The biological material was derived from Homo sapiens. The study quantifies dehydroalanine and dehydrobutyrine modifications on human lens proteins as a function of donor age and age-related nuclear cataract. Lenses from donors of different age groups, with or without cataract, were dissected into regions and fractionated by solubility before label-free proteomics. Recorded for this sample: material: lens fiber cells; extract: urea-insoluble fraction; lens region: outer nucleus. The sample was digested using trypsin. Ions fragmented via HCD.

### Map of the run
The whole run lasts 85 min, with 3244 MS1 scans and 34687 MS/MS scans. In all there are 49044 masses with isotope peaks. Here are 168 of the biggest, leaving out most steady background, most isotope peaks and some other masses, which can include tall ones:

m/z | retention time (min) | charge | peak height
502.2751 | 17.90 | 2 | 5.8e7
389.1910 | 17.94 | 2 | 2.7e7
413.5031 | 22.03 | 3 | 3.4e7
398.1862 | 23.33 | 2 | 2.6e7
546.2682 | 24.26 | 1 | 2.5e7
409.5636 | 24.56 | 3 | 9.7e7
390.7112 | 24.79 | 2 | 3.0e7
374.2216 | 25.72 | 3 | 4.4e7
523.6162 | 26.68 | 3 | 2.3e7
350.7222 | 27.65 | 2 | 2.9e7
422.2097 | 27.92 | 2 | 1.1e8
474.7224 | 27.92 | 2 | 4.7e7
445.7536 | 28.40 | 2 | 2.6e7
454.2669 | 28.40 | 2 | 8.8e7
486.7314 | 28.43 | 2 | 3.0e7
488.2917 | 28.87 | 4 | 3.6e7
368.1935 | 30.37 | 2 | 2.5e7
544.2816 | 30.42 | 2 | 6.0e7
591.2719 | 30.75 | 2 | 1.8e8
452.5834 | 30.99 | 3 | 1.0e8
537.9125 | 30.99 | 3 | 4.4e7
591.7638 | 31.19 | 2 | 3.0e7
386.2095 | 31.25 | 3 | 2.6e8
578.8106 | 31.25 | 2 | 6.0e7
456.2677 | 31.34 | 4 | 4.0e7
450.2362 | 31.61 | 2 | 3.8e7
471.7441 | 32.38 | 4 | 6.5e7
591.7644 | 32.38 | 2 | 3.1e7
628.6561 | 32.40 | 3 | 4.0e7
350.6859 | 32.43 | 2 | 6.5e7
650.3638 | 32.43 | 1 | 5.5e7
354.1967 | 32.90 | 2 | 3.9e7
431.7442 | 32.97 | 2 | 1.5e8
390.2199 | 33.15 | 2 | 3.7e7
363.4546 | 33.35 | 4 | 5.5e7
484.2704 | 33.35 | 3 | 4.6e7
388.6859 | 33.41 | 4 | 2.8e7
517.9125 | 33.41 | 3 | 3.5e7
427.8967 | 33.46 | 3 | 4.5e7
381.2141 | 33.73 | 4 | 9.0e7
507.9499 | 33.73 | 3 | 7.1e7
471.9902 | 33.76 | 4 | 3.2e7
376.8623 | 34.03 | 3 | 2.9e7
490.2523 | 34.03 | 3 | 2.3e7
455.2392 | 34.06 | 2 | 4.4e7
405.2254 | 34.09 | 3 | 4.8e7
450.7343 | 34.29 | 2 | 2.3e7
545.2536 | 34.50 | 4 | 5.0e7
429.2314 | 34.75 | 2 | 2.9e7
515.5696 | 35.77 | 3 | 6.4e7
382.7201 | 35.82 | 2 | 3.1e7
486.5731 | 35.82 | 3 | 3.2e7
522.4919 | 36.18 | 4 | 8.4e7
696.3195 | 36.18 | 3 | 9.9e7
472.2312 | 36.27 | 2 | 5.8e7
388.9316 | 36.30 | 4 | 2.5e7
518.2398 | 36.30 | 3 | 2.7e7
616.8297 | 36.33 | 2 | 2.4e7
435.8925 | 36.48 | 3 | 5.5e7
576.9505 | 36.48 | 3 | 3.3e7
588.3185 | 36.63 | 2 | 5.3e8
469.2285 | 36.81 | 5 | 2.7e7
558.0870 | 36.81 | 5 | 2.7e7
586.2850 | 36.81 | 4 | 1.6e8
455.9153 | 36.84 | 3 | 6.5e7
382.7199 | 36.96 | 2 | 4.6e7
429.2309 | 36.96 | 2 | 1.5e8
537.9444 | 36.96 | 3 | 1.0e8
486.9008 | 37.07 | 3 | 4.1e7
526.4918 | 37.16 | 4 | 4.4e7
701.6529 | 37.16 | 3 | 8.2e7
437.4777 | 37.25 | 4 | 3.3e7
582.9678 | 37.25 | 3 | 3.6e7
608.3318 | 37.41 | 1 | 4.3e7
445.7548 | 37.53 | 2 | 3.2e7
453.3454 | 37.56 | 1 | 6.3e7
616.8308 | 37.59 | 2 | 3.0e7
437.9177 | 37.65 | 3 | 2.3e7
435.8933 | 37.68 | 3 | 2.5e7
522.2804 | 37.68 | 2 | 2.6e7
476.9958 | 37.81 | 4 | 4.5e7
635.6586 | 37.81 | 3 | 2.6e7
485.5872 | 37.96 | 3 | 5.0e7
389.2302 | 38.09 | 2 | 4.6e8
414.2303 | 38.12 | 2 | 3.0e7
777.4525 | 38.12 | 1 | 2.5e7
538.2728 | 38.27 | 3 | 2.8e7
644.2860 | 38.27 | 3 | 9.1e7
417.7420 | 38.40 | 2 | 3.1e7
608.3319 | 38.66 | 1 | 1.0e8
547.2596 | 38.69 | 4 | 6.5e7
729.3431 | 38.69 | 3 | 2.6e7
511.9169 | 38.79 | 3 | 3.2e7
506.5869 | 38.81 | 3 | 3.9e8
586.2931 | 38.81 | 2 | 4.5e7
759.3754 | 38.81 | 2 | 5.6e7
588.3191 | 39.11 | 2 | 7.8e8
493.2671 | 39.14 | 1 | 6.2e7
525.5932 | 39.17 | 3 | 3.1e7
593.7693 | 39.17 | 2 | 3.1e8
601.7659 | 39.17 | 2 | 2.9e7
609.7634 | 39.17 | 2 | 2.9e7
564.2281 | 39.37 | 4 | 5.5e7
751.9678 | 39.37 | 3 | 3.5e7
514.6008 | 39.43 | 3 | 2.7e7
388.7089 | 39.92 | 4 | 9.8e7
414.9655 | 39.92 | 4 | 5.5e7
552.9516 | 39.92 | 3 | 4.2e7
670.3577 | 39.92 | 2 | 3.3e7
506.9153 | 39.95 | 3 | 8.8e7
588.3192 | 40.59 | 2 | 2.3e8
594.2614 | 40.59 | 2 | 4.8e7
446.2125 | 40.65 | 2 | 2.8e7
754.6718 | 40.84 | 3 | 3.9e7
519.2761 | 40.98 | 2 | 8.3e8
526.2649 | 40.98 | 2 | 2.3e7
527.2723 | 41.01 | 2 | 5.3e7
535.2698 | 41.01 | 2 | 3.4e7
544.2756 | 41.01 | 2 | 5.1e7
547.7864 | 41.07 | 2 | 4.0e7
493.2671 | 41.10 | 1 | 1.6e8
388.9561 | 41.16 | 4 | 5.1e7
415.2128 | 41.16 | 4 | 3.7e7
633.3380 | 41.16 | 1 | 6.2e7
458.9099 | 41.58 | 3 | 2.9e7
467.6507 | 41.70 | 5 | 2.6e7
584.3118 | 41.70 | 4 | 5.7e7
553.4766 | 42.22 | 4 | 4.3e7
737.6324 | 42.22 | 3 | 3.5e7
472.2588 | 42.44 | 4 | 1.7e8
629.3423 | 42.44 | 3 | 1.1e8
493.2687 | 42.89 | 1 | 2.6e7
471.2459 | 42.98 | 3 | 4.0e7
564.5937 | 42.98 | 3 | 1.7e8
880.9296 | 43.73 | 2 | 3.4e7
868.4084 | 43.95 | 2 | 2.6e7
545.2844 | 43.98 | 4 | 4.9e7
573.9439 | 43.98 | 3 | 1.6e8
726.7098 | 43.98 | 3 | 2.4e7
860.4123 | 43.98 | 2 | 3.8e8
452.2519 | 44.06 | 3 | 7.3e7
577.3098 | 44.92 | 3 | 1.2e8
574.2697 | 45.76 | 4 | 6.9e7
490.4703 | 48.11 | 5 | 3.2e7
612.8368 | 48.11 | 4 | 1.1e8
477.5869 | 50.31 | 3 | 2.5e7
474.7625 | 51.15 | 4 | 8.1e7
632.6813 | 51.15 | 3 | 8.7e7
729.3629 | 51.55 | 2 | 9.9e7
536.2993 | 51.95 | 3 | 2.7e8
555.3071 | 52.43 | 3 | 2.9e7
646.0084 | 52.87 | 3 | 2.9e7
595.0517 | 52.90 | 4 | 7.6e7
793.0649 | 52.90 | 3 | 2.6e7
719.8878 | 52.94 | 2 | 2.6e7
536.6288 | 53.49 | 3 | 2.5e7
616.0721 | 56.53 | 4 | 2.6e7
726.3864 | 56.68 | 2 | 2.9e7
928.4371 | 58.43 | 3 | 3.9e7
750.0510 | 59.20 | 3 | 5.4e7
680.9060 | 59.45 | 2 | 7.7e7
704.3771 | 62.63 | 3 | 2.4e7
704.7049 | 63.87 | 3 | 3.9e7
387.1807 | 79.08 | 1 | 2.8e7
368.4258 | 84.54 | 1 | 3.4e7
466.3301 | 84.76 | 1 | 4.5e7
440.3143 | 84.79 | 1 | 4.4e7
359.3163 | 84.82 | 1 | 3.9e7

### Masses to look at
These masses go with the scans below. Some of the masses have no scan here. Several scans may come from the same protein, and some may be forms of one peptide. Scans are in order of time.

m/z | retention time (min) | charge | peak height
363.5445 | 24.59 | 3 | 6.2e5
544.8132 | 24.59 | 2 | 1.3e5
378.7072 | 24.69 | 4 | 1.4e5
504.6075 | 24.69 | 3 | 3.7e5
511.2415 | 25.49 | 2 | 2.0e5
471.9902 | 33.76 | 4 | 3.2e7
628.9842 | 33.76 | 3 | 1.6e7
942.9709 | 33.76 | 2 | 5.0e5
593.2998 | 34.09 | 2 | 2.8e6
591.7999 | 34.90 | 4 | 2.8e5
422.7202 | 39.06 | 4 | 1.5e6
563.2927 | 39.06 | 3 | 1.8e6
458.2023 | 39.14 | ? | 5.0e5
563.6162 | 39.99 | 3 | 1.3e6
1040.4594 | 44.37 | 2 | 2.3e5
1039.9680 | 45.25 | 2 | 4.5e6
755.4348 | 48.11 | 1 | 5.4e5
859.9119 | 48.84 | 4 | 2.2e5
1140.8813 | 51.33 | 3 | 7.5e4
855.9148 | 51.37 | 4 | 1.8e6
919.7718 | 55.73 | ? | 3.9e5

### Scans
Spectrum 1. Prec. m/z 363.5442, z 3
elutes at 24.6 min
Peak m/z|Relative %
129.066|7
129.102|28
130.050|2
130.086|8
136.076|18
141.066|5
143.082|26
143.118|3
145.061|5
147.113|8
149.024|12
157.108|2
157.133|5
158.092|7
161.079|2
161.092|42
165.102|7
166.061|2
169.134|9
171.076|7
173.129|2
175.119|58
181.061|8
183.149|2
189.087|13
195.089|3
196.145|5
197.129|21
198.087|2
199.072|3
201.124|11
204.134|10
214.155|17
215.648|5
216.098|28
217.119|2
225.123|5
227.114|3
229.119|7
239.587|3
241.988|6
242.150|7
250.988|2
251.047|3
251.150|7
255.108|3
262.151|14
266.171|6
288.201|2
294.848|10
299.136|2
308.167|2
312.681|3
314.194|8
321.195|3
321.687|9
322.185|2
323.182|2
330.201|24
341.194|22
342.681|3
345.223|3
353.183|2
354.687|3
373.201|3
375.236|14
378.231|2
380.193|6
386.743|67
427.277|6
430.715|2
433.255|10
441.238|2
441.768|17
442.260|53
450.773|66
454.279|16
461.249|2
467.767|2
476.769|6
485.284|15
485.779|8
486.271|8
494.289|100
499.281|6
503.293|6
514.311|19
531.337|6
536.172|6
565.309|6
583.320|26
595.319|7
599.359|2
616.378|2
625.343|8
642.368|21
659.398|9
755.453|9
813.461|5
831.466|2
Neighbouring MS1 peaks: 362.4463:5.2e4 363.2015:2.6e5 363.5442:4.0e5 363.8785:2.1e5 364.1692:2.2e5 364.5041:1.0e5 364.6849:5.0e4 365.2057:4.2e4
Peak identities:
ion	m/z
y1	175.12
y4	531.34
y4++	266.17
y5	659.40
y5++	330.20
y6++	386.74
y7++	450.77
y8++	494.29
b2	189.09
y1-H2O	157.11
y1-NH3	158.09
y2-NH3	314.19
y3-NH3	427.28
y4-NH3	514.31
y5-NH3	642.37
y5-H2O++	321.20
y5-NH3++	321.69
y6-NH3	755.45
y6-NH3++	378.23
y7-H2O++	441.77
y7-NH3++	442.26
y8-H2O++	485.28
y8-NH3++	485.78
b2-H2O	171.08
b3-H2O	299.14
a2	161.09
internal SI-CO	173.13
internal SQ-H2O	198.09
internal SI	201.12
internal QI-CO	214.16
internal SQ	216.10
internal QI	242.15
Hits:
* TSQIQSIRR 99%
Source protein: Beta-crystallin A3 (CRYBA1, P05813)

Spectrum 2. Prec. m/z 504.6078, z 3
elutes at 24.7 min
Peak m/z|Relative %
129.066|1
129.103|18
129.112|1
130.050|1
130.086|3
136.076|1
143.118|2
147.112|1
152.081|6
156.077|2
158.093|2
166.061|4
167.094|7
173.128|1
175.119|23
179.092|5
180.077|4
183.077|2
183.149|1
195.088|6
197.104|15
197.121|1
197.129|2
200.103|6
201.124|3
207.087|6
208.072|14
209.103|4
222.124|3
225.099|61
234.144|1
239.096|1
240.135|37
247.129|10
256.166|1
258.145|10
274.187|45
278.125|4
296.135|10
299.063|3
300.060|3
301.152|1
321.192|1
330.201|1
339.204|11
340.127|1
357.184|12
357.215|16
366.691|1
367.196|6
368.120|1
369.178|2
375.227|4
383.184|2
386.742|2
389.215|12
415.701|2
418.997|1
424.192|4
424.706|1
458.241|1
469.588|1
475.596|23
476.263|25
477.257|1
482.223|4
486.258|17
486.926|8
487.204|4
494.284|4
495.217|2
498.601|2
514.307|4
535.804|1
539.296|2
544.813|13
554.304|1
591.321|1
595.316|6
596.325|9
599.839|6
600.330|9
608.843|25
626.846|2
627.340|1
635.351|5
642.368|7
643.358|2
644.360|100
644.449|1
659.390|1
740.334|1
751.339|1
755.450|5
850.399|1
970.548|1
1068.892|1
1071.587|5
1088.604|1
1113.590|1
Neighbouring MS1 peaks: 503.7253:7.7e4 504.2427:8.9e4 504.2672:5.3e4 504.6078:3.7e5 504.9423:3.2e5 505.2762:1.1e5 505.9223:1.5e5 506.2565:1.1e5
Compared with scan 1, this peptide measures about 423.19 Da heavier. The peaks in common include scan 1's y1, y5, y5++, y6++ and y8++.
Peak identities:
ion	m/z
y1	175.12
y5	659.39
y5++	330.20
y6++	386.74
y8++	494.28
y9++	544.81
y10++	608.84
y11++	644.36
y12+++	475.60
b2	225.10
b3	296.14
b4	424.19
b7	740.33
y1-NH3	158.09
y4-NH3	514.31
y5-NH3	642.37
y5-H2O++	321.19
y6-NH3	755.45
y8-NH3	970.55
y9-NH3	1071.59
y9-H2O++	535.80
y10-H2O++	599.84
y10-NH3++	600.33
y11-H2O++	635.35
b2-H2O	207.09
b3-H2O	278.13
a2	197.10
prec-H2O+++	498.60
internal SI-CO	173.13
internal AQ	200.10
internal SI	201.12
internal HA	209.10
internal AQT	301.15
immonium R	129.11
Hits:
* SHAQTSQIQSIRR 99%
Source protein: Beta-crystallin A3 (CRYBA1, P05813)

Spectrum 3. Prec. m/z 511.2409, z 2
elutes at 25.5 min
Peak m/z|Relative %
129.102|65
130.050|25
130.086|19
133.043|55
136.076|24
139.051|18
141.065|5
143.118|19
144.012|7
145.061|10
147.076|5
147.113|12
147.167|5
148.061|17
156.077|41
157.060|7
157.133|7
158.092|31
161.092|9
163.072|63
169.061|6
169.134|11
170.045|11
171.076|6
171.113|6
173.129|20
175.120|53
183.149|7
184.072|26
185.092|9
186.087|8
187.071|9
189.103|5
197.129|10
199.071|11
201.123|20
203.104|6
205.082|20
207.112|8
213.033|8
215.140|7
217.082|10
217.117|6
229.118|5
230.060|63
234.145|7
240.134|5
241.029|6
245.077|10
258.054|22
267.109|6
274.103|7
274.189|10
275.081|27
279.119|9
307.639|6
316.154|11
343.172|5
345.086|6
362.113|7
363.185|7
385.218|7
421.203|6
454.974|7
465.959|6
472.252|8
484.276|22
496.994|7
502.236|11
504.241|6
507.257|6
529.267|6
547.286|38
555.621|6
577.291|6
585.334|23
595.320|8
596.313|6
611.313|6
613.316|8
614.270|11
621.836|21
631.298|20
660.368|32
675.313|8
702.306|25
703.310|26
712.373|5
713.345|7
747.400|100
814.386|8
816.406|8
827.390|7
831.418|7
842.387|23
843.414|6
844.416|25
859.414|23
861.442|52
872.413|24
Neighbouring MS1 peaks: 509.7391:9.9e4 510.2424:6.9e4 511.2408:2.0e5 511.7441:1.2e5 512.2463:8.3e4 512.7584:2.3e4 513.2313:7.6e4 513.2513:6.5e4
Peak identities:
ion	m/z
y2	163.07
y5	547.29
y6	660.37
y7	747.40
y8	861.44
b2	275.08
b3	362.11
b5	631.30
b5++	316.15
b7	859.41
y2-H2O	145.06
y3-H2O	274.10
y8-NH3	844.42
b2-NH3	258.05
b3-NH3	345.09
b5-NH3	614.27
b5-NH3++	307.64
b6-NH3	713.35
b7-NH3	842.39
b7-H2O++	421.20
a1	133.04
a7	831.42
prec-H2O++	502.24
internal RVE	385.22
internal RVES	472.25
Hits:
* C[Carbamidomethyl]NSIRVESG 99%
Source protein: Gamma-crystallin C (CRYGC, P07315) (or a close relative)

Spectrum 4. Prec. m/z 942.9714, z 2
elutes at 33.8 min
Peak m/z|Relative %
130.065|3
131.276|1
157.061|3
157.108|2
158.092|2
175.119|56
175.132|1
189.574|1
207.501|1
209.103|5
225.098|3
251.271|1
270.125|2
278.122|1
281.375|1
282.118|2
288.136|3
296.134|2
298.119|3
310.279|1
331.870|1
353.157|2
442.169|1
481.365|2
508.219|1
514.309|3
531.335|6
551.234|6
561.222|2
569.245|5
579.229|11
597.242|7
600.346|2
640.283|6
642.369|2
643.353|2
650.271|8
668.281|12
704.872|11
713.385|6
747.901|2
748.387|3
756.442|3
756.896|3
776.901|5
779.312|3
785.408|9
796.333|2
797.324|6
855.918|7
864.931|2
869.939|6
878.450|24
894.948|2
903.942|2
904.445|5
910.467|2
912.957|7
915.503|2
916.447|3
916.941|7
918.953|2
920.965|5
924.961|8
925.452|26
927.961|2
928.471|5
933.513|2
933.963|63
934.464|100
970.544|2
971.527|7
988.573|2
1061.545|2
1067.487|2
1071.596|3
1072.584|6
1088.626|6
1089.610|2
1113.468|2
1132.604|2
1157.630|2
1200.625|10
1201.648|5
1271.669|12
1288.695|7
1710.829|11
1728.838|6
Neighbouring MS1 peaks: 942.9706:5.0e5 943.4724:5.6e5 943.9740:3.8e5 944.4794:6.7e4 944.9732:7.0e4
Peak identities:
ion	m/z
y1	175.12
y4	531.34
y8	988.57
y9	1089.61
y11	1288.70
y12++	713.39
y13++	756.90
y14++	785.41
y15++	878.45
b5	597.24
b6	668.28
b7	796.33
b15	1710.83
b15++	855.92
y1-H2O	157.11
y1-NH3	158.09
y4-NH3	514.31
y5-H2O	642.37
y5-NH3	643.35
y6-NH3	756.44
y8-H2O	970.54
y8-NH3	971.53
y9-H2O	1071.60
y9-NH3	1072.58
y10-NH3	1200.63
y11-NH3	1271.67
y12-NH3++	704.87
y13-H2O++	747.90
y13-NH3++	748.39
y14-NH3++	776.90
y15-NH3++	869.94
b2-H2O	298.12
b4-H2O	442.17
b5-H2O	579.23
b6-H2O	650.27
b7-NH3	779.31
a2	288.14
a5	569.25
a6	640.28
prec-H2O++	933.96
prec-NH3++	934.46
internal HA	209.10
internal SH	225.10
internal GSH	282.12
internal SHA	296.13
internal GSHA	353.16
Hits:
* EWGSHAQTSQIQ[Deamidated]SIRR 85%
* EWGSHAQTSQ[Deamidated]IQSIRR 10%
Source protein: Beta-crystallin A3 (CRYBA1, P05813)

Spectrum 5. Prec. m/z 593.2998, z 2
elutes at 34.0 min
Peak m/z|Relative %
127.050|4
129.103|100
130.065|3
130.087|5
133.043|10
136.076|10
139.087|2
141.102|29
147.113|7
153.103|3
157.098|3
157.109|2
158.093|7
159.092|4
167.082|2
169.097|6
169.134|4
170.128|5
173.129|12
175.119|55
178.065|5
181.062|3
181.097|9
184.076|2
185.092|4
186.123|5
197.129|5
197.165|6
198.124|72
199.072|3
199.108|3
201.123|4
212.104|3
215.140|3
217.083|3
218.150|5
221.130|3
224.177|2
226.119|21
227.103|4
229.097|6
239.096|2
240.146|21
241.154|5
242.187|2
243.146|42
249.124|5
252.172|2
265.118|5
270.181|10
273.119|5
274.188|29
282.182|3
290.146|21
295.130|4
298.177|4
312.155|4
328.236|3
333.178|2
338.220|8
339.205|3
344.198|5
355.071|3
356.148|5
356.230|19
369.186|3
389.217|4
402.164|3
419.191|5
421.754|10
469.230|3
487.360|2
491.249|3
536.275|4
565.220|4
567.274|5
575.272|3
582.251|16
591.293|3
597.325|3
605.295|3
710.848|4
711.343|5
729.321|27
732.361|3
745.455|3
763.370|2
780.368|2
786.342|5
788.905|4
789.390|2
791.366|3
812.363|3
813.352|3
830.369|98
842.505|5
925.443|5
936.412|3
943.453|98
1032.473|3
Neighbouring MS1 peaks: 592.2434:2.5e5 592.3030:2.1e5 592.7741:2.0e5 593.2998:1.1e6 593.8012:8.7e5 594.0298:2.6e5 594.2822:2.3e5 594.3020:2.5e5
Peak identities:
ion	m/z
y1	175.12
y2	290.15
y3	419.19
y4	582.25
y5	729.32
y6	830.37
y7	943.45
y8++	536.28
b2	243.15
b3	356.23
y1-H2O	157.11
y1-NH3	158.09
y2-NH3	273.12
y3-NH3	402.16
y4-NH3	565.22
y6-H2O	812.36
y7-H2O	925.44
b2-NH3	226.12
b3-H2O	338.22
b3-NH3	339.21
a3	328.24
internal IT-H2O	197.13
internal IT	215.14
internal TF-CO	221.13
internal KI	242.19
internal TF	249.12
immonium Y	136.08
Hits:
* [Carbamidomethyl]-GKITFYEDR 75%
* GK[Carbamidomethyl]ITFYEDR 10%
Source protein: Gamma-crystallin C (CRYGC, P07315) (or a close relative)

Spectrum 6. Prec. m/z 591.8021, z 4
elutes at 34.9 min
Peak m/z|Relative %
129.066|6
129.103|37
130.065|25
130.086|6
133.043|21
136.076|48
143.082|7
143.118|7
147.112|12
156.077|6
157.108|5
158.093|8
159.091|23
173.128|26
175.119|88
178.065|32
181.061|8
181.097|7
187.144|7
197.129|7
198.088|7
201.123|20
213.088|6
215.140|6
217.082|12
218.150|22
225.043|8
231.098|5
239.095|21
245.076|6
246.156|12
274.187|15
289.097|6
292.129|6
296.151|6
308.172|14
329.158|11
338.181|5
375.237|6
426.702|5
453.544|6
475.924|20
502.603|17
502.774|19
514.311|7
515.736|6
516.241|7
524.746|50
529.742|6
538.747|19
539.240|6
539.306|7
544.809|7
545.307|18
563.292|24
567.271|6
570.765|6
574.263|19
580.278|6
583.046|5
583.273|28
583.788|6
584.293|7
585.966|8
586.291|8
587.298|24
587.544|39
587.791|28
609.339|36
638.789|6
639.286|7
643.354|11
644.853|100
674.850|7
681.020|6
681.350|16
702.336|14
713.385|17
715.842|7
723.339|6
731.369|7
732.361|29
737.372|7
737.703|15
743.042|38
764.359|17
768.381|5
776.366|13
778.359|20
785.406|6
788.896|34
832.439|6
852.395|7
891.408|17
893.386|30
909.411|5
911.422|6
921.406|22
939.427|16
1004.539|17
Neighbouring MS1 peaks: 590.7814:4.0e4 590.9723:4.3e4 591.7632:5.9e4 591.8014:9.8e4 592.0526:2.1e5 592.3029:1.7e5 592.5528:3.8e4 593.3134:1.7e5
Against scan 4, this peptide measures about 479.25 Da heavier. Shared peaks include that scan's y1, y12++ and y14++.
Peak identities:
ion	m/z
y1	175.12
y9++	545.31
y10++	609.34
y11++	644.85
y12++	713.39
y12+++	475.92
y14++	785.41
y15+++	585.97
y17+++	681.02
y18+++	743.04
b6	852.40
b6++	426.70
b7	939.43
b8++	538.75
b9++	574.26
y1-H2O	157.11
y1-NH3	158.09
y4-NH3	514.31
y5-NH3	643.35
b7-H2O	921.41
b8-H2O++	529.74
b12-H2O++	723.34
a2	296.15
prec-H2O++++	587.30
prec-NH3++++	587.54
immonium W	159.09
prec-NH3++++ M+1	587.79
Hits:
* HWREWGSHAQTSQIQ[Deamidated]SIRR 65%
* HWREWGSHAQ[Deamidated]TSQIQSIRR 20%
* HWREWGSHAQTSQ[Deamidated]IQSIRR 10%
Source protein: Beta-crystallin A3 (CRYBA1, P05813)

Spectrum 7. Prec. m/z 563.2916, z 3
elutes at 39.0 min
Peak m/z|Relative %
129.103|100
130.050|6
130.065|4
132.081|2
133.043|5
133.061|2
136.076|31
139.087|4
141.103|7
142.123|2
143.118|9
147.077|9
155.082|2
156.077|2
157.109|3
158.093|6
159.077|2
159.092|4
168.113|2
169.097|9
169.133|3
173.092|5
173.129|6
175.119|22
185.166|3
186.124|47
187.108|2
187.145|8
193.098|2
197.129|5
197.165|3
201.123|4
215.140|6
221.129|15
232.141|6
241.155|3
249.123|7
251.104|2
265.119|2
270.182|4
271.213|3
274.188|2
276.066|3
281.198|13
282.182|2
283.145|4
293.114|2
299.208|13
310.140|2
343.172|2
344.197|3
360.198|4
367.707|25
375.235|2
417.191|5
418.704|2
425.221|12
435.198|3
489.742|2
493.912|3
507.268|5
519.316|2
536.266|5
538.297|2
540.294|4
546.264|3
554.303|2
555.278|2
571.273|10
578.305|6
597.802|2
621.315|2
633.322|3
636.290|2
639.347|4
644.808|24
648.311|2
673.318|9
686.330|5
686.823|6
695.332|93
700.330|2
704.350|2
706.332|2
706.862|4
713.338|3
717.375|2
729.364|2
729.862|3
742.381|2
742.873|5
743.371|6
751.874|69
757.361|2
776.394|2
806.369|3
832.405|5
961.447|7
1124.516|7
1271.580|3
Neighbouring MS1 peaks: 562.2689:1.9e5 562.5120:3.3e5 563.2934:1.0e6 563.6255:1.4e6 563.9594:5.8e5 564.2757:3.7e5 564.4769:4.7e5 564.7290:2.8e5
Peak identities:
ion	m/z
y1	175.12
y2	232.14
y3	360.20
y4	507.27
y5	578.31
y6++	367.71
y7++	425.22
y8++	489.74
y9++	571.27
y10++	644.81
y11++	695.33
y12++	751.87
b2	186.12
b3	299.21
y1-H2O	157.11
y1-NH3	158.09
y3-NH3	343.17
y6-NH3	717.38
y7-NH3	832.41
y8-NH3	961.45
y9-NH3	1124.52
y10-NH3	1271.58
y10-NH3++	636.29
y11-H2O++	686.33
y11-NH3++	686.82
y12-H2O++	742.87
b2-H2O	168.11
b2-NH3	169.10
b3-H2O	281.20
b3-NH3	282.18
b3-H2O++	141.10
a3	271.21
internal IT-CO	187.15
internal IT-H2O	197.13
internal IT	215.14
internal TF-CO	221.13
internal TF	249.12
internal YE-CO	265.12
internal YE	293.11
immonium Y	136.08
y12-H2O++ M+1	743.37
Hits:
* GKITFYEDRAFQGR 99%
Source protein: Gamma-crystallin C (CRYGC, P07315) (or a close relative)
Likely interfering peptide: RYDC[Carbamidomethyl]DC[Carbamidomethyl]DC[Carbamidomethyl]ADFHTYLSR [z=4] - y3 375.24, b3 435.20, y4 538.30, y5 639.35

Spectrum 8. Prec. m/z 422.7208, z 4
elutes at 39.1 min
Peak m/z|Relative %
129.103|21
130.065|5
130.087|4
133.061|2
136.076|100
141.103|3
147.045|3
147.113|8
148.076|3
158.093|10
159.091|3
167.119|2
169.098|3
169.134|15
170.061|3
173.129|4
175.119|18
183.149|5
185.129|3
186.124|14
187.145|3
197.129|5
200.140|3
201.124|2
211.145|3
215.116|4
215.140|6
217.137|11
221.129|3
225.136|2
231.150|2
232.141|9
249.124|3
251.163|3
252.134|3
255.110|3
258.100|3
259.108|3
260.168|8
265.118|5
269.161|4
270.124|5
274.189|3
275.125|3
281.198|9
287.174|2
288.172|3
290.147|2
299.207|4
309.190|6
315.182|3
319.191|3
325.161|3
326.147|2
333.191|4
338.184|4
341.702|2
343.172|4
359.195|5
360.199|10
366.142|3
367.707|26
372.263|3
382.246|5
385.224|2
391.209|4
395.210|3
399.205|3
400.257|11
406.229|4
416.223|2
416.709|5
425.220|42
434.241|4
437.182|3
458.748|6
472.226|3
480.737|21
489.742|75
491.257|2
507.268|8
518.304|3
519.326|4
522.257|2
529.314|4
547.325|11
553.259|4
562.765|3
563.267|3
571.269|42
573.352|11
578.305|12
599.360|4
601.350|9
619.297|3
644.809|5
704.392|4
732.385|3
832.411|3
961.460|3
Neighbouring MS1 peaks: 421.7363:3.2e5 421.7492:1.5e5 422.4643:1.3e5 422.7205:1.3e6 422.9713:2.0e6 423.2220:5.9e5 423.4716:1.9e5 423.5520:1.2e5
Same neutral mass as scan 7, at another charge and at about the same time. The peaks in common include scan 7's y3, y4, y5, y6++, y7++, y8++, y9++ and y10++.
Peak identities:
ion	m/z
y1	175.12
y2	232.14
y3	360.20
y4	507.27
y5	578.31
y6++	367.71
y7++	425.22
y8++	489.74
y9++	571.27
y10++	644.81
b2	186.12
b3	299.21
b4	400.26
b5	547.33
y1-NH3	158.09
y2-NH3	215.12
y3-NH3	343.17
y6-NH3++	359.20
y7-NH3	832.41
y7-NH3++	416.71
y8-H2O++	480.74
y9-NH3++	562.77
b2-NH3	169.10
b3-H2O	281.20
b3-H2O++	141.10
b4-H2O	382.25
b5-H2O	529.31
a4	372.26
a5	519.33
internal IT-CO	187.15
internal IT-H2O	197.13
internal IT	215.14
internal TF-CO	221.13
internal TF	249.12
immonium Y	136.08
y9-NH3++ M+1	563.27
Hits:
* GKITFYEDRAFQGR 99%
Source protein: Gamma-crystallin C (CRYGC, P07315) (or a close relative)

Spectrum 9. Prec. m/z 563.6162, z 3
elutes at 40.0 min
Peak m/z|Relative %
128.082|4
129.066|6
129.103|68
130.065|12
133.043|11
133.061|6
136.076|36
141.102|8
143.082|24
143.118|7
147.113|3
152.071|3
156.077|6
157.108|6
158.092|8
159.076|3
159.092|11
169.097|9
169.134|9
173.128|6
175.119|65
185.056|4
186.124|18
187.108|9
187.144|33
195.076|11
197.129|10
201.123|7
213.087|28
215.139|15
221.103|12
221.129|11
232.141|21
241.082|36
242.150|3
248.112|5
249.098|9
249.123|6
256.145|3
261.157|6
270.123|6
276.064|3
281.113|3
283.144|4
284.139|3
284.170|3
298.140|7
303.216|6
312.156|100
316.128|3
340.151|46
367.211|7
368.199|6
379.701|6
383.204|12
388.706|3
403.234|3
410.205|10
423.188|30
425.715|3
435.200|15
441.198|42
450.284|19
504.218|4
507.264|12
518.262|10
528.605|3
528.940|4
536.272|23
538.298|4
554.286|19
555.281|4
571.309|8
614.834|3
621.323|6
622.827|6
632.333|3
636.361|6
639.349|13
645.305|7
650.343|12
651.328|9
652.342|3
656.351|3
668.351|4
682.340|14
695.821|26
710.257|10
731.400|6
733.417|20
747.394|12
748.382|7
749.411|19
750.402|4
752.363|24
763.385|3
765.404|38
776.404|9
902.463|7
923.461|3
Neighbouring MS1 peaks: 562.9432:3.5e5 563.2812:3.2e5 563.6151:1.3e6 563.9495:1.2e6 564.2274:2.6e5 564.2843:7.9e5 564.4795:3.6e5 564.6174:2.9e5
Compared with scan 8, the neutral mass is about 0.97 Da heavier. Shared peaks include scan 8's b2, y1 and y2. Shifted by that mass, divided by the ion's charge: that scan's y6++ to 368.20, y7++ to 425.72, y10++ to 645.31.
Peak identities:
ion	m/z
y1	175.12
y2	232.14
y6++	368.20
y7++	425.72
y10++	645.31
y11++	695.82
y12++	752.36
b2	186.12
y1-H2O	157.11
y1-NH3	158.09
b2-NH3	169.10
b3-H2O++	141.10
immonium Y	136.08
Hits:
* GKITFYEDRAFQ[Deamidated]GR 90%
Source protein: Gamma-crystallin C (CRYGC, P07315) (or a close relative)

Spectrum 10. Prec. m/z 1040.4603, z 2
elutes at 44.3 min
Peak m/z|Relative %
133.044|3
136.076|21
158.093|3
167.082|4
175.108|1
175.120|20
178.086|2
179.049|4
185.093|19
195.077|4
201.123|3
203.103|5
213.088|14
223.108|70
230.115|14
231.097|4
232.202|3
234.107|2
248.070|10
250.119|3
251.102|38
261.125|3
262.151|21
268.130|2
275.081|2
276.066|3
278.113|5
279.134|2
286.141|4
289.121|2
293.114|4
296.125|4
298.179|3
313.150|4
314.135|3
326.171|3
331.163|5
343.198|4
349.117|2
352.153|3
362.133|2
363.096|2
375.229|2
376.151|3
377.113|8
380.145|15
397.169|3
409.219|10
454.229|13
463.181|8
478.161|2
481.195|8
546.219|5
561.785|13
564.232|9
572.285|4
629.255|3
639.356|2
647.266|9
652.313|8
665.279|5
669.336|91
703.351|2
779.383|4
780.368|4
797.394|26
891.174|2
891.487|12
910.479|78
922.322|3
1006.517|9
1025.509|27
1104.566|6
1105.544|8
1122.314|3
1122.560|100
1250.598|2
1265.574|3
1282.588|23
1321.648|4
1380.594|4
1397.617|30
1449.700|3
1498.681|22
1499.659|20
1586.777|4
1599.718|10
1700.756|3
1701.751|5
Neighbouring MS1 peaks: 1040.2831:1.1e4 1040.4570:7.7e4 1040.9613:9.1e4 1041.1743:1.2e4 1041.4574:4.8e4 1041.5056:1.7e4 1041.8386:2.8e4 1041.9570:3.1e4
Peak identities:
ion	m/z
y1	175.12
y2	262.15
y3	409.22
y4	572.29
y5	669.34
y6	797.39
y7	910.48
y8	1025.51
y9	1122.56
y9++	561.79
y10	1282.59
y11	1397.62
y12	1498.68
y13	1599.72
y14	1700.76
b2	251.10
b3	380.15
b4	481.20
y1-NH3	158.09
y5-NH3	652.31
y6-H2O	779.38
y6-NH3	780.37
y9-NH3	1105.54
y10-NH3	1265.57
y11-NH3	1380.59
b3-H2O	362.13
b4-H2O	463.18
b5-H2O	564.23
b6-H2O	665.28
a2	223.11
a3	352.15
internal TT-CO	175.11
internal PN[Deamidated]-CO	185.09
internal TT	203.10
internal PN[Deamidated]	213.09
internal ET	231.10
internal DC[Carbamidomethyl]-CO	248.07
internal PY	261.13
internal DC[Carbamidomethyl]	276.07
internal YE	293.11
internal PN[Deamidated]L	326.17
internal TDC[Carbamidomethyl]	377.11
internal PN[Deamidated]LQ	454.23
internal TTDC[Carbamidomethyl]	478.16
immonium C(cam)	133.04
immonium Y	136.08
y14 M+1	1701.75
Hits:
* SYETTTDC[Carbamidomethyl]PN[Deamidated]LQPYFSR 99%
Source protein: Gamma-crystallin C (CRYGC, P07315)

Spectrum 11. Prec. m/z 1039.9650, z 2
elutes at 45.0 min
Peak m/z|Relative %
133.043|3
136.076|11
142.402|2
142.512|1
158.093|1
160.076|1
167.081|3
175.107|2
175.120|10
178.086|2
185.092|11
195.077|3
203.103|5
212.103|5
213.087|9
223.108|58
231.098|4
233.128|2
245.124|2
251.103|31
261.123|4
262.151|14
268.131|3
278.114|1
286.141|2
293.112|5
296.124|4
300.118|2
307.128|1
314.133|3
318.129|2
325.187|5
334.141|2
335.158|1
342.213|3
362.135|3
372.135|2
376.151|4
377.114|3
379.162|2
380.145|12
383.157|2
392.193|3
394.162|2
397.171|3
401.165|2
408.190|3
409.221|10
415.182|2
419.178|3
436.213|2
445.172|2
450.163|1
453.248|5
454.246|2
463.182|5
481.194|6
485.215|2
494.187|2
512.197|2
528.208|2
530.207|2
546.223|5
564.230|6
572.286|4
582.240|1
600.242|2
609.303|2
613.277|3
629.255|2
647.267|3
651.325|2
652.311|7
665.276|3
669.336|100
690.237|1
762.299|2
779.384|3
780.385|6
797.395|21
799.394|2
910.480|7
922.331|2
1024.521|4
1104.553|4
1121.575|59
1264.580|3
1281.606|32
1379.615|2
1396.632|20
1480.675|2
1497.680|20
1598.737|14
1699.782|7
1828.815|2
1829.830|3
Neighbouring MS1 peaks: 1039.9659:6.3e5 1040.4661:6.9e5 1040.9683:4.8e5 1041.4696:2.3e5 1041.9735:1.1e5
Relative to scan 10, the neutral mass is about 0.99 Da lighter. Shared peaks include that scan's b4, y1, y2, y3, y4, y5, y6 and y7. Shifted by that mass: that scan's y8 to 1024.52, y9 to 1121.58, y10 to 1281.61, y11 to 1396.63, y12 to 1497.68.
Peak identities:
ion	m/z
y1	175.12
y2	262.15
y3	409.22
y4	572.29
y5	669.34
y6	797.40
y7	910.48
y8	1024.52
y9	1121.58
y10	1281.61
y11	1396.63
y12	1497.68
y13	1598.74
y14	1699.78
y15	1828.82
b2	251.10
b3	380.15
b4	481.19
b5	582.24
y1-NH3	158.09
y2-NH3	245.12
y3-NH3	392.19
y5-H2O	651.33
y5-NH3	652.31
y6-H2O	779.38
y9-NH3	1104.55
y10-NH3	1264.58
y11-NH3	1379.62
b3-H2O	362.14
b4-H2O	463.18
b5-H2O	564.23
b6-H2O	665.28
a2	223.11
internal TT-CO	175.11
internal TT-H2O	185.09
internal TT	203.10
internal PN	212.10
internal ET-H2O	213.09
internal ET	231.10
internal PY-CO	233.13
internal PY	261.12
internal YE	293.11
internal TTD-H2O	300.12
internal TTD	318.13
internal PNL	325.19
internal C[Carbamidomethyl]PN	372.14
internal YET-H2O	376.15
internal TDC[Carbamidomethyl]	377.11
internal YET	394.16
internal PYF	408.19
internal TTTD	419.18
internal PNLQ	453.25
internal C[Carbamidomethyl]PNL	485.22
immonium C(cam)	133.04
immonium Y	136.08
y15 M+1	1829.83
Hits:
* SYETTTDC[Carbamidomethyl]PNLQPYFSR 99%
Source protein: Gamma-crystallin C (CRYGC, P07315)

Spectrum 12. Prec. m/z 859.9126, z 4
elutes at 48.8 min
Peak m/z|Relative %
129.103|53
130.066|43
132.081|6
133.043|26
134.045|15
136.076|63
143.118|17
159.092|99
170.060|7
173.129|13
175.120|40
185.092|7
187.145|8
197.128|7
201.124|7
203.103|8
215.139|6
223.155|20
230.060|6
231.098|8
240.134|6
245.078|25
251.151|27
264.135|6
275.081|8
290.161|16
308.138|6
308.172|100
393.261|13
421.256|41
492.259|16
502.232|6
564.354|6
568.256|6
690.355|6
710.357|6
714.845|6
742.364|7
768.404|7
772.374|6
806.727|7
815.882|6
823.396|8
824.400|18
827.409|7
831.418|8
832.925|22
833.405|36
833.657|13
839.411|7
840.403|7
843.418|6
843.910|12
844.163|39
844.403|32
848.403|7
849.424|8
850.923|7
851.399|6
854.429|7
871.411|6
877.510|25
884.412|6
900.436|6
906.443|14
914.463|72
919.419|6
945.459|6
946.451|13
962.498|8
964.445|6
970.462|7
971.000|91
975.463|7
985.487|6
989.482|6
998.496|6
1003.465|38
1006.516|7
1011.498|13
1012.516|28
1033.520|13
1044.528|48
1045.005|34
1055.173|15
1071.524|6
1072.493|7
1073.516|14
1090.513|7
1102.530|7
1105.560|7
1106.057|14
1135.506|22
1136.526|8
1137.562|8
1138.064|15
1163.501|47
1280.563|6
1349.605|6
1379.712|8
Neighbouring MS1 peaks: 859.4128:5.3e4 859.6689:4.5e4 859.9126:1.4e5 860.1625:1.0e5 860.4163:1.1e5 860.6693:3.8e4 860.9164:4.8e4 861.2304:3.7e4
Peak identities:
ion	m/z
y1	175.12
y4	564.35
y11	1379.71
y11++	690.36
y12++	768.40
y13++	832.93
y14++	914.46
y15++	971.00
y16++	1044.53
y17++	1137.56
b2	275.08
b8	946.45
b9	1003.47
b9++	502.23
b10	1163.50
b20++	1280.56
y13-NH3++	824.40
y15-NH3++	962.50
y17-CH4SO++	1105.56
a1	133.04
a10	1135.51
prec-CH4SO++++	843.91
immonium Y	136.08
immonium W	159.09
prec-CH4SO++++ M+1	844.16
y17-CH4SO++ M+1	1106.06
y17++ M+1	1138.06
Hits:
* C[Carbamidomethyl]NSIRVESGC[Carbamidomethyl]WM[Oxidation]LYERPNYQGQQYLLR 99%
Source protein: Gamma-crystallin C (CRYGC, P07315)

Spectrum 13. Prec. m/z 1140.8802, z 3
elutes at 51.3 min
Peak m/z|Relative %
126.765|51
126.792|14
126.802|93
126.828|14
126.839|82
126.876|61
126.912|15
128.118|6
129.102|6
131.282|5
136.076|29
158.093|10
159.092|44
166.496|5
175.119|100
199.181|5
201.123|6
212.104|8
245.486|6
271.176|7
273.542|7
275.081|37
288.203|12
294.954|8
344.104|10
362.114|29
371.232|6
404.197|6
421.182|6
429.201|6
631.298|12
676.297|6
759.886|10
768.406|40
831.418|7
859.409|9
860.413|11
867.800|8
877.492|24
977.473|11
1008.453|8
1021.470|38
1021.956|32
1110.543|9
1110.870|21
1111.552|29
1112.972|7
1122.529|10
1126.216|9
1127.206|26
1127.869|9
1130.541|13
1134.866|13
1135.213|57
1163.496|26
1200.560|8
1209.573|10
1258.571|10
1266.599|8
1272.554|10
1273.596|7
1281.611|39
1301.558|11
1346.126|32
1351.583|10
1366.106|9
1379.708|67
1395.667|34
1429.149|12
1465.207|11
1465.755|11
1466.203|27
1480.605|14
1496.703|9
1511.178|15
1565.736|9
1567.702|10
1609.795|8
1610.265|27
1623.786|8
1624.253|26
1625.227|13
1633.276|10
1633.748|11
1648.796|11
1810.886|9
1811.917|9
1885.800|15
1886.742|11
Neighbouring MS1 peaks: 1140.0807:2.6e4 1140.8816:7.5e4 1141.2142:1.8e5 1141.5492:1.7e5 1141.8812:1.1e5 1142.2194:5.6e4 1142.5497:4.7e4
Against scan 12, this peptide measures about 16.00 Da lighter. Shared peaks include scan 12's b2, b10, y1, y11 and y12++. Shifted by that mass, divided by the ion's charge: scan 12's b20++ to 1272.55.
Peak identities:
ion	m/z
y1	175.12
y2	288.20
y7	877.49
y11	1379.71
y12++	768.41
y18++	1209.57
y20++	1281.61
y21++	1346.13
y22++	1395.67
b2	275.08
b3	362.11
b5	631.30
b7	859.41
b10	1163.50
b12	1480.61
b15	1885.80
b16++	1021.47
b20++	1272.55
b23++	1429.15
y1-NH3	158.09
y2-NH3	271.18
y12-NH3++	759.89
y14-NH3	1810.89
y18-H2O++	1200.56
y23-NH3++	1465.21
b3-H2O	344.10
a7	831.42
prec-H2O+++	1134.87
prec-NH3+++	1135.21
internal SI	201.12
internal PN	212.10
immonium Y	136.08
immonium W	159.09
Hits:
* C[Carbamidomethyl]NSIRVESGC[Carbamidomethyl]WMLYERPNYQGQQYLLR 99%
Source protein: Gamma-crystallin C (CRYGC, P07315)

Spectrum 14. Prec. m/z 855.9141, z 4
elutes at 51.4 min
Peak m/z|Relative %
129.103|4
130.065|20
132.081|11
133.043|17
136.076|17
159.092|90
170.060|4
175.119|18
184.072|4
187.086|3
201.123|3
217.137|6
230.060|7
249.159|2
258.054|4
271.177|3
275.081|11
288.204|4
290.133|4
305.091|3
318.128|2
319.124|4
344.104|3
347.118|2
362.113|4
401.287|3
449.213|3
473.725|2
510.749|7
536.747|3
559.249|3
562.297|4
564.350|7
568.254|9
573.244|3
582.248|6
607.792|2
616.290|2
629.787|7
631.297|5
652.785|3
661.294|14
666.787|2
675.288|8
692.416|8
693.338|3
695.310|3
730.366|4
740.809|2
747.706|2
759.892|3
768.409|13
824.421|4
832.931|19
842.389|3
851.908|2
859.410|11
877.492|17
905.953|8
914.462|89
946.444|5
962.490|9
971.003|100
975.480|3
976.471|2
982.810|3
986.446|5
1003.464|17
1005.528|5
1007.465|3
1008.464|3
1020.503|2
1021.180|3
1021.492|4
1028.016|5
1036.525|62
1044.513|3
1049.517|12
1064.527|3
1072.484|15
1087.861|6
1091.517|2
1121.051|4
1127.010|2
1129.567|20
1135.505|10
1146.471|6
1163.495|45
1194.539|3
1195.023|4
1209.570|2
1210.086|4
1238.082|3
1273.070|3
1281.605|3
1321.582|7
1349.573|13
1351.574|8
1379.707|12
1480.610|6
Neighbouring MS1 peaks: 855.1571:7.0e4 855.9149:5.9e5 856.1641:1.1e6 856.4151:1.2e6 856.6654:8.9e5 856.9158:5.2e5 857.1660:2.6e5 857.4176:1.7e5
The same neutral mass as scan 13, in a different charge state and at about the same time. Recurring here: scan 13's b12, y1, y2, y7, y11, y12++, y18++ and y20++.
Peak identities:
ion	m/z
y1	175.12
y2	288.20
y3	401.29
y4	564.35
y5	692.42
y7	877.49
y11	1379.71
y12++	768.41
y13++	832.93
y14++	914.46
y15++	971.00
y16++	1036.53
y17++	1129.57
y18++	1209.57
y19++	1238.08
y20++	1281.61
y23+++	982.81
y24+++	1020.50
y25+++	1049.52
b2	275.08
b3	362.11
b5	631.30
b6	730.37
b7	859.41
b8	946.44
b8++	473.73
b9	1003.46
b10	1163.50
b10++	582.25
b11	1349.57
b11++	675.29
b12	1480.61
b12++	740.81
b18++	1127.01
y2-NH3	271.18
y12-NH3++	759.89
y13-NH3++	824.42
y14-NH3++	905.95
y15-NH3++	962.49
y16-NH3++	1028.02
y17-NH3++	1121.05
b2-NH3	258.05
b3-H2O	344.10
b7-NH3	842.39
b9-NH3	986.45
b10-NH3	1146.47
b10-H2O++	573.24
a1	133.04
a10	1135.51
a11	1321.58
internal SI	201.12
internal WM-CO	290.13
internal SGC[Carbamidomethyl]	305.09
internal WM	318.13
internal C[Carbamidomethyl]W-CO	319.12
internal C[Carbamidomethyl]W	347.12
internal YER	449.21
internal LYER	562.30
immonium Y	136.08
immonium W	159.09
Hits:
* C[Carbamidomethyl]NSIRVESGC[Carbamidomethyl]WMLYERPNYQGQQYLLR 99%
Source protein: Gamma-crystallin C (CRYGC, P07315)

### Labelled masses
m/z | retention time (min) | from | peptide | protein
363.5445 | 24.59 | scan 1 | TSQIQSIRR | CRYBA1
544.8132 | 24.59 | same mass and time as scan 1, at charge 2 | TSQIQSIRR | CRYBA1
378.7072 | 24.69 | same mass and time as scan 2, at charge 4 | SHAQTSQIQSIRR | CRYBA1
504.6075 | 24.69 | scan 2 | SHAQTSQIQSIRR | CRYBA1
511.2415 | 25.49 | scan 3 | C[Carbamidomethyl]NSIRVESG | CRYGC (or a close relative)
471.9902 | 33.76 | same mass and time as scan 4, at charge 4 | EWGSHAQTSQIQ[Deamidated]SIRR (site uncertain) | CRYBA1
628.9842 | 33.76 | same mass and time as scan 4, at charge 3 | EWGSHAQTSQIQ[Deamidated]SIRR (site uncertain) | CRYBA1
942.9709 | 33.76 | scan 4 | EWGSHAQTSQIQ[Deamidated]SIRR (site uncertain) | CRYBA1
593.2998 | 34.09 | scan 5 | [Carbamidomethyl]-GKITFYEDR (site uncertain) | CRYGC (or a close relative)
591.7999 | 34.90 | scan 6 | HWREWGSHAQTSQIQ[Deamidated]SIRR (site uncertain) | CRYBA1
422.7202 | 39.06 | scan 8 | GKITFYEDRAFQGR | CRYGC (or a close relative)
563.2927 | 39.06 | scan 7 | GKITFYEDRAFQGR | CRYGC (or a close relative)
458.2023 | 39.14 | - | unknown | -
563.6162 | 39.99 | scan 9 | GKITFYEDRAFQ[Deamidated]GR | CRYGC (or a close relative)
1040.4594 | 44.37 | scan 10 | SYETTTDC[Carbamidomethyl]PN[Deamidated]LQPYFSR | CRYGC
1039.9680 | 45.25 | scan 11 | SYETTTDC[Carbamidomethyl]PNLQPYFSR | CRYGC
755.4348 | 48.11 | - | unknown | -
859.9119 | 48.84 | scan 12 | C[Carbamidomethyl]NSIRVESGC[Carbamidomethyl]WM[Oxidation]LYERPNYQGQQYLLR | CRYGC
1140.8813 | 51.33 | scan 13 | C[Carbamidomethyl]NSIRVESGC[Carbamidomethyl]WMLYERPNYQGQQYLLR | CRYGC
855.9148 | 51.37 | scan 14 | C[Carbamidomethyl]NSIRVESGC[Carbamidomethyl]WMLYERPNYQGQQYLLR | CRYGC
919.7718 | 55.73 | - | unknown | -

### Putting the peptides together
- Scans 1, 2, 4 and 6: 4 peptides of Beta-crystallin A3 (CRYBA1, P05813). These scans cover residues 194-212 of its 215 residues.
- Scans 3, 5, 7, 8, 9, 10, 11, 12, 13 and 14: 5 peptides of Gamma-crystallin C (CRYGC, P07315). These scans cover residues 2-59 of its 174 residues. 3 of the peptides could also come from a close relative.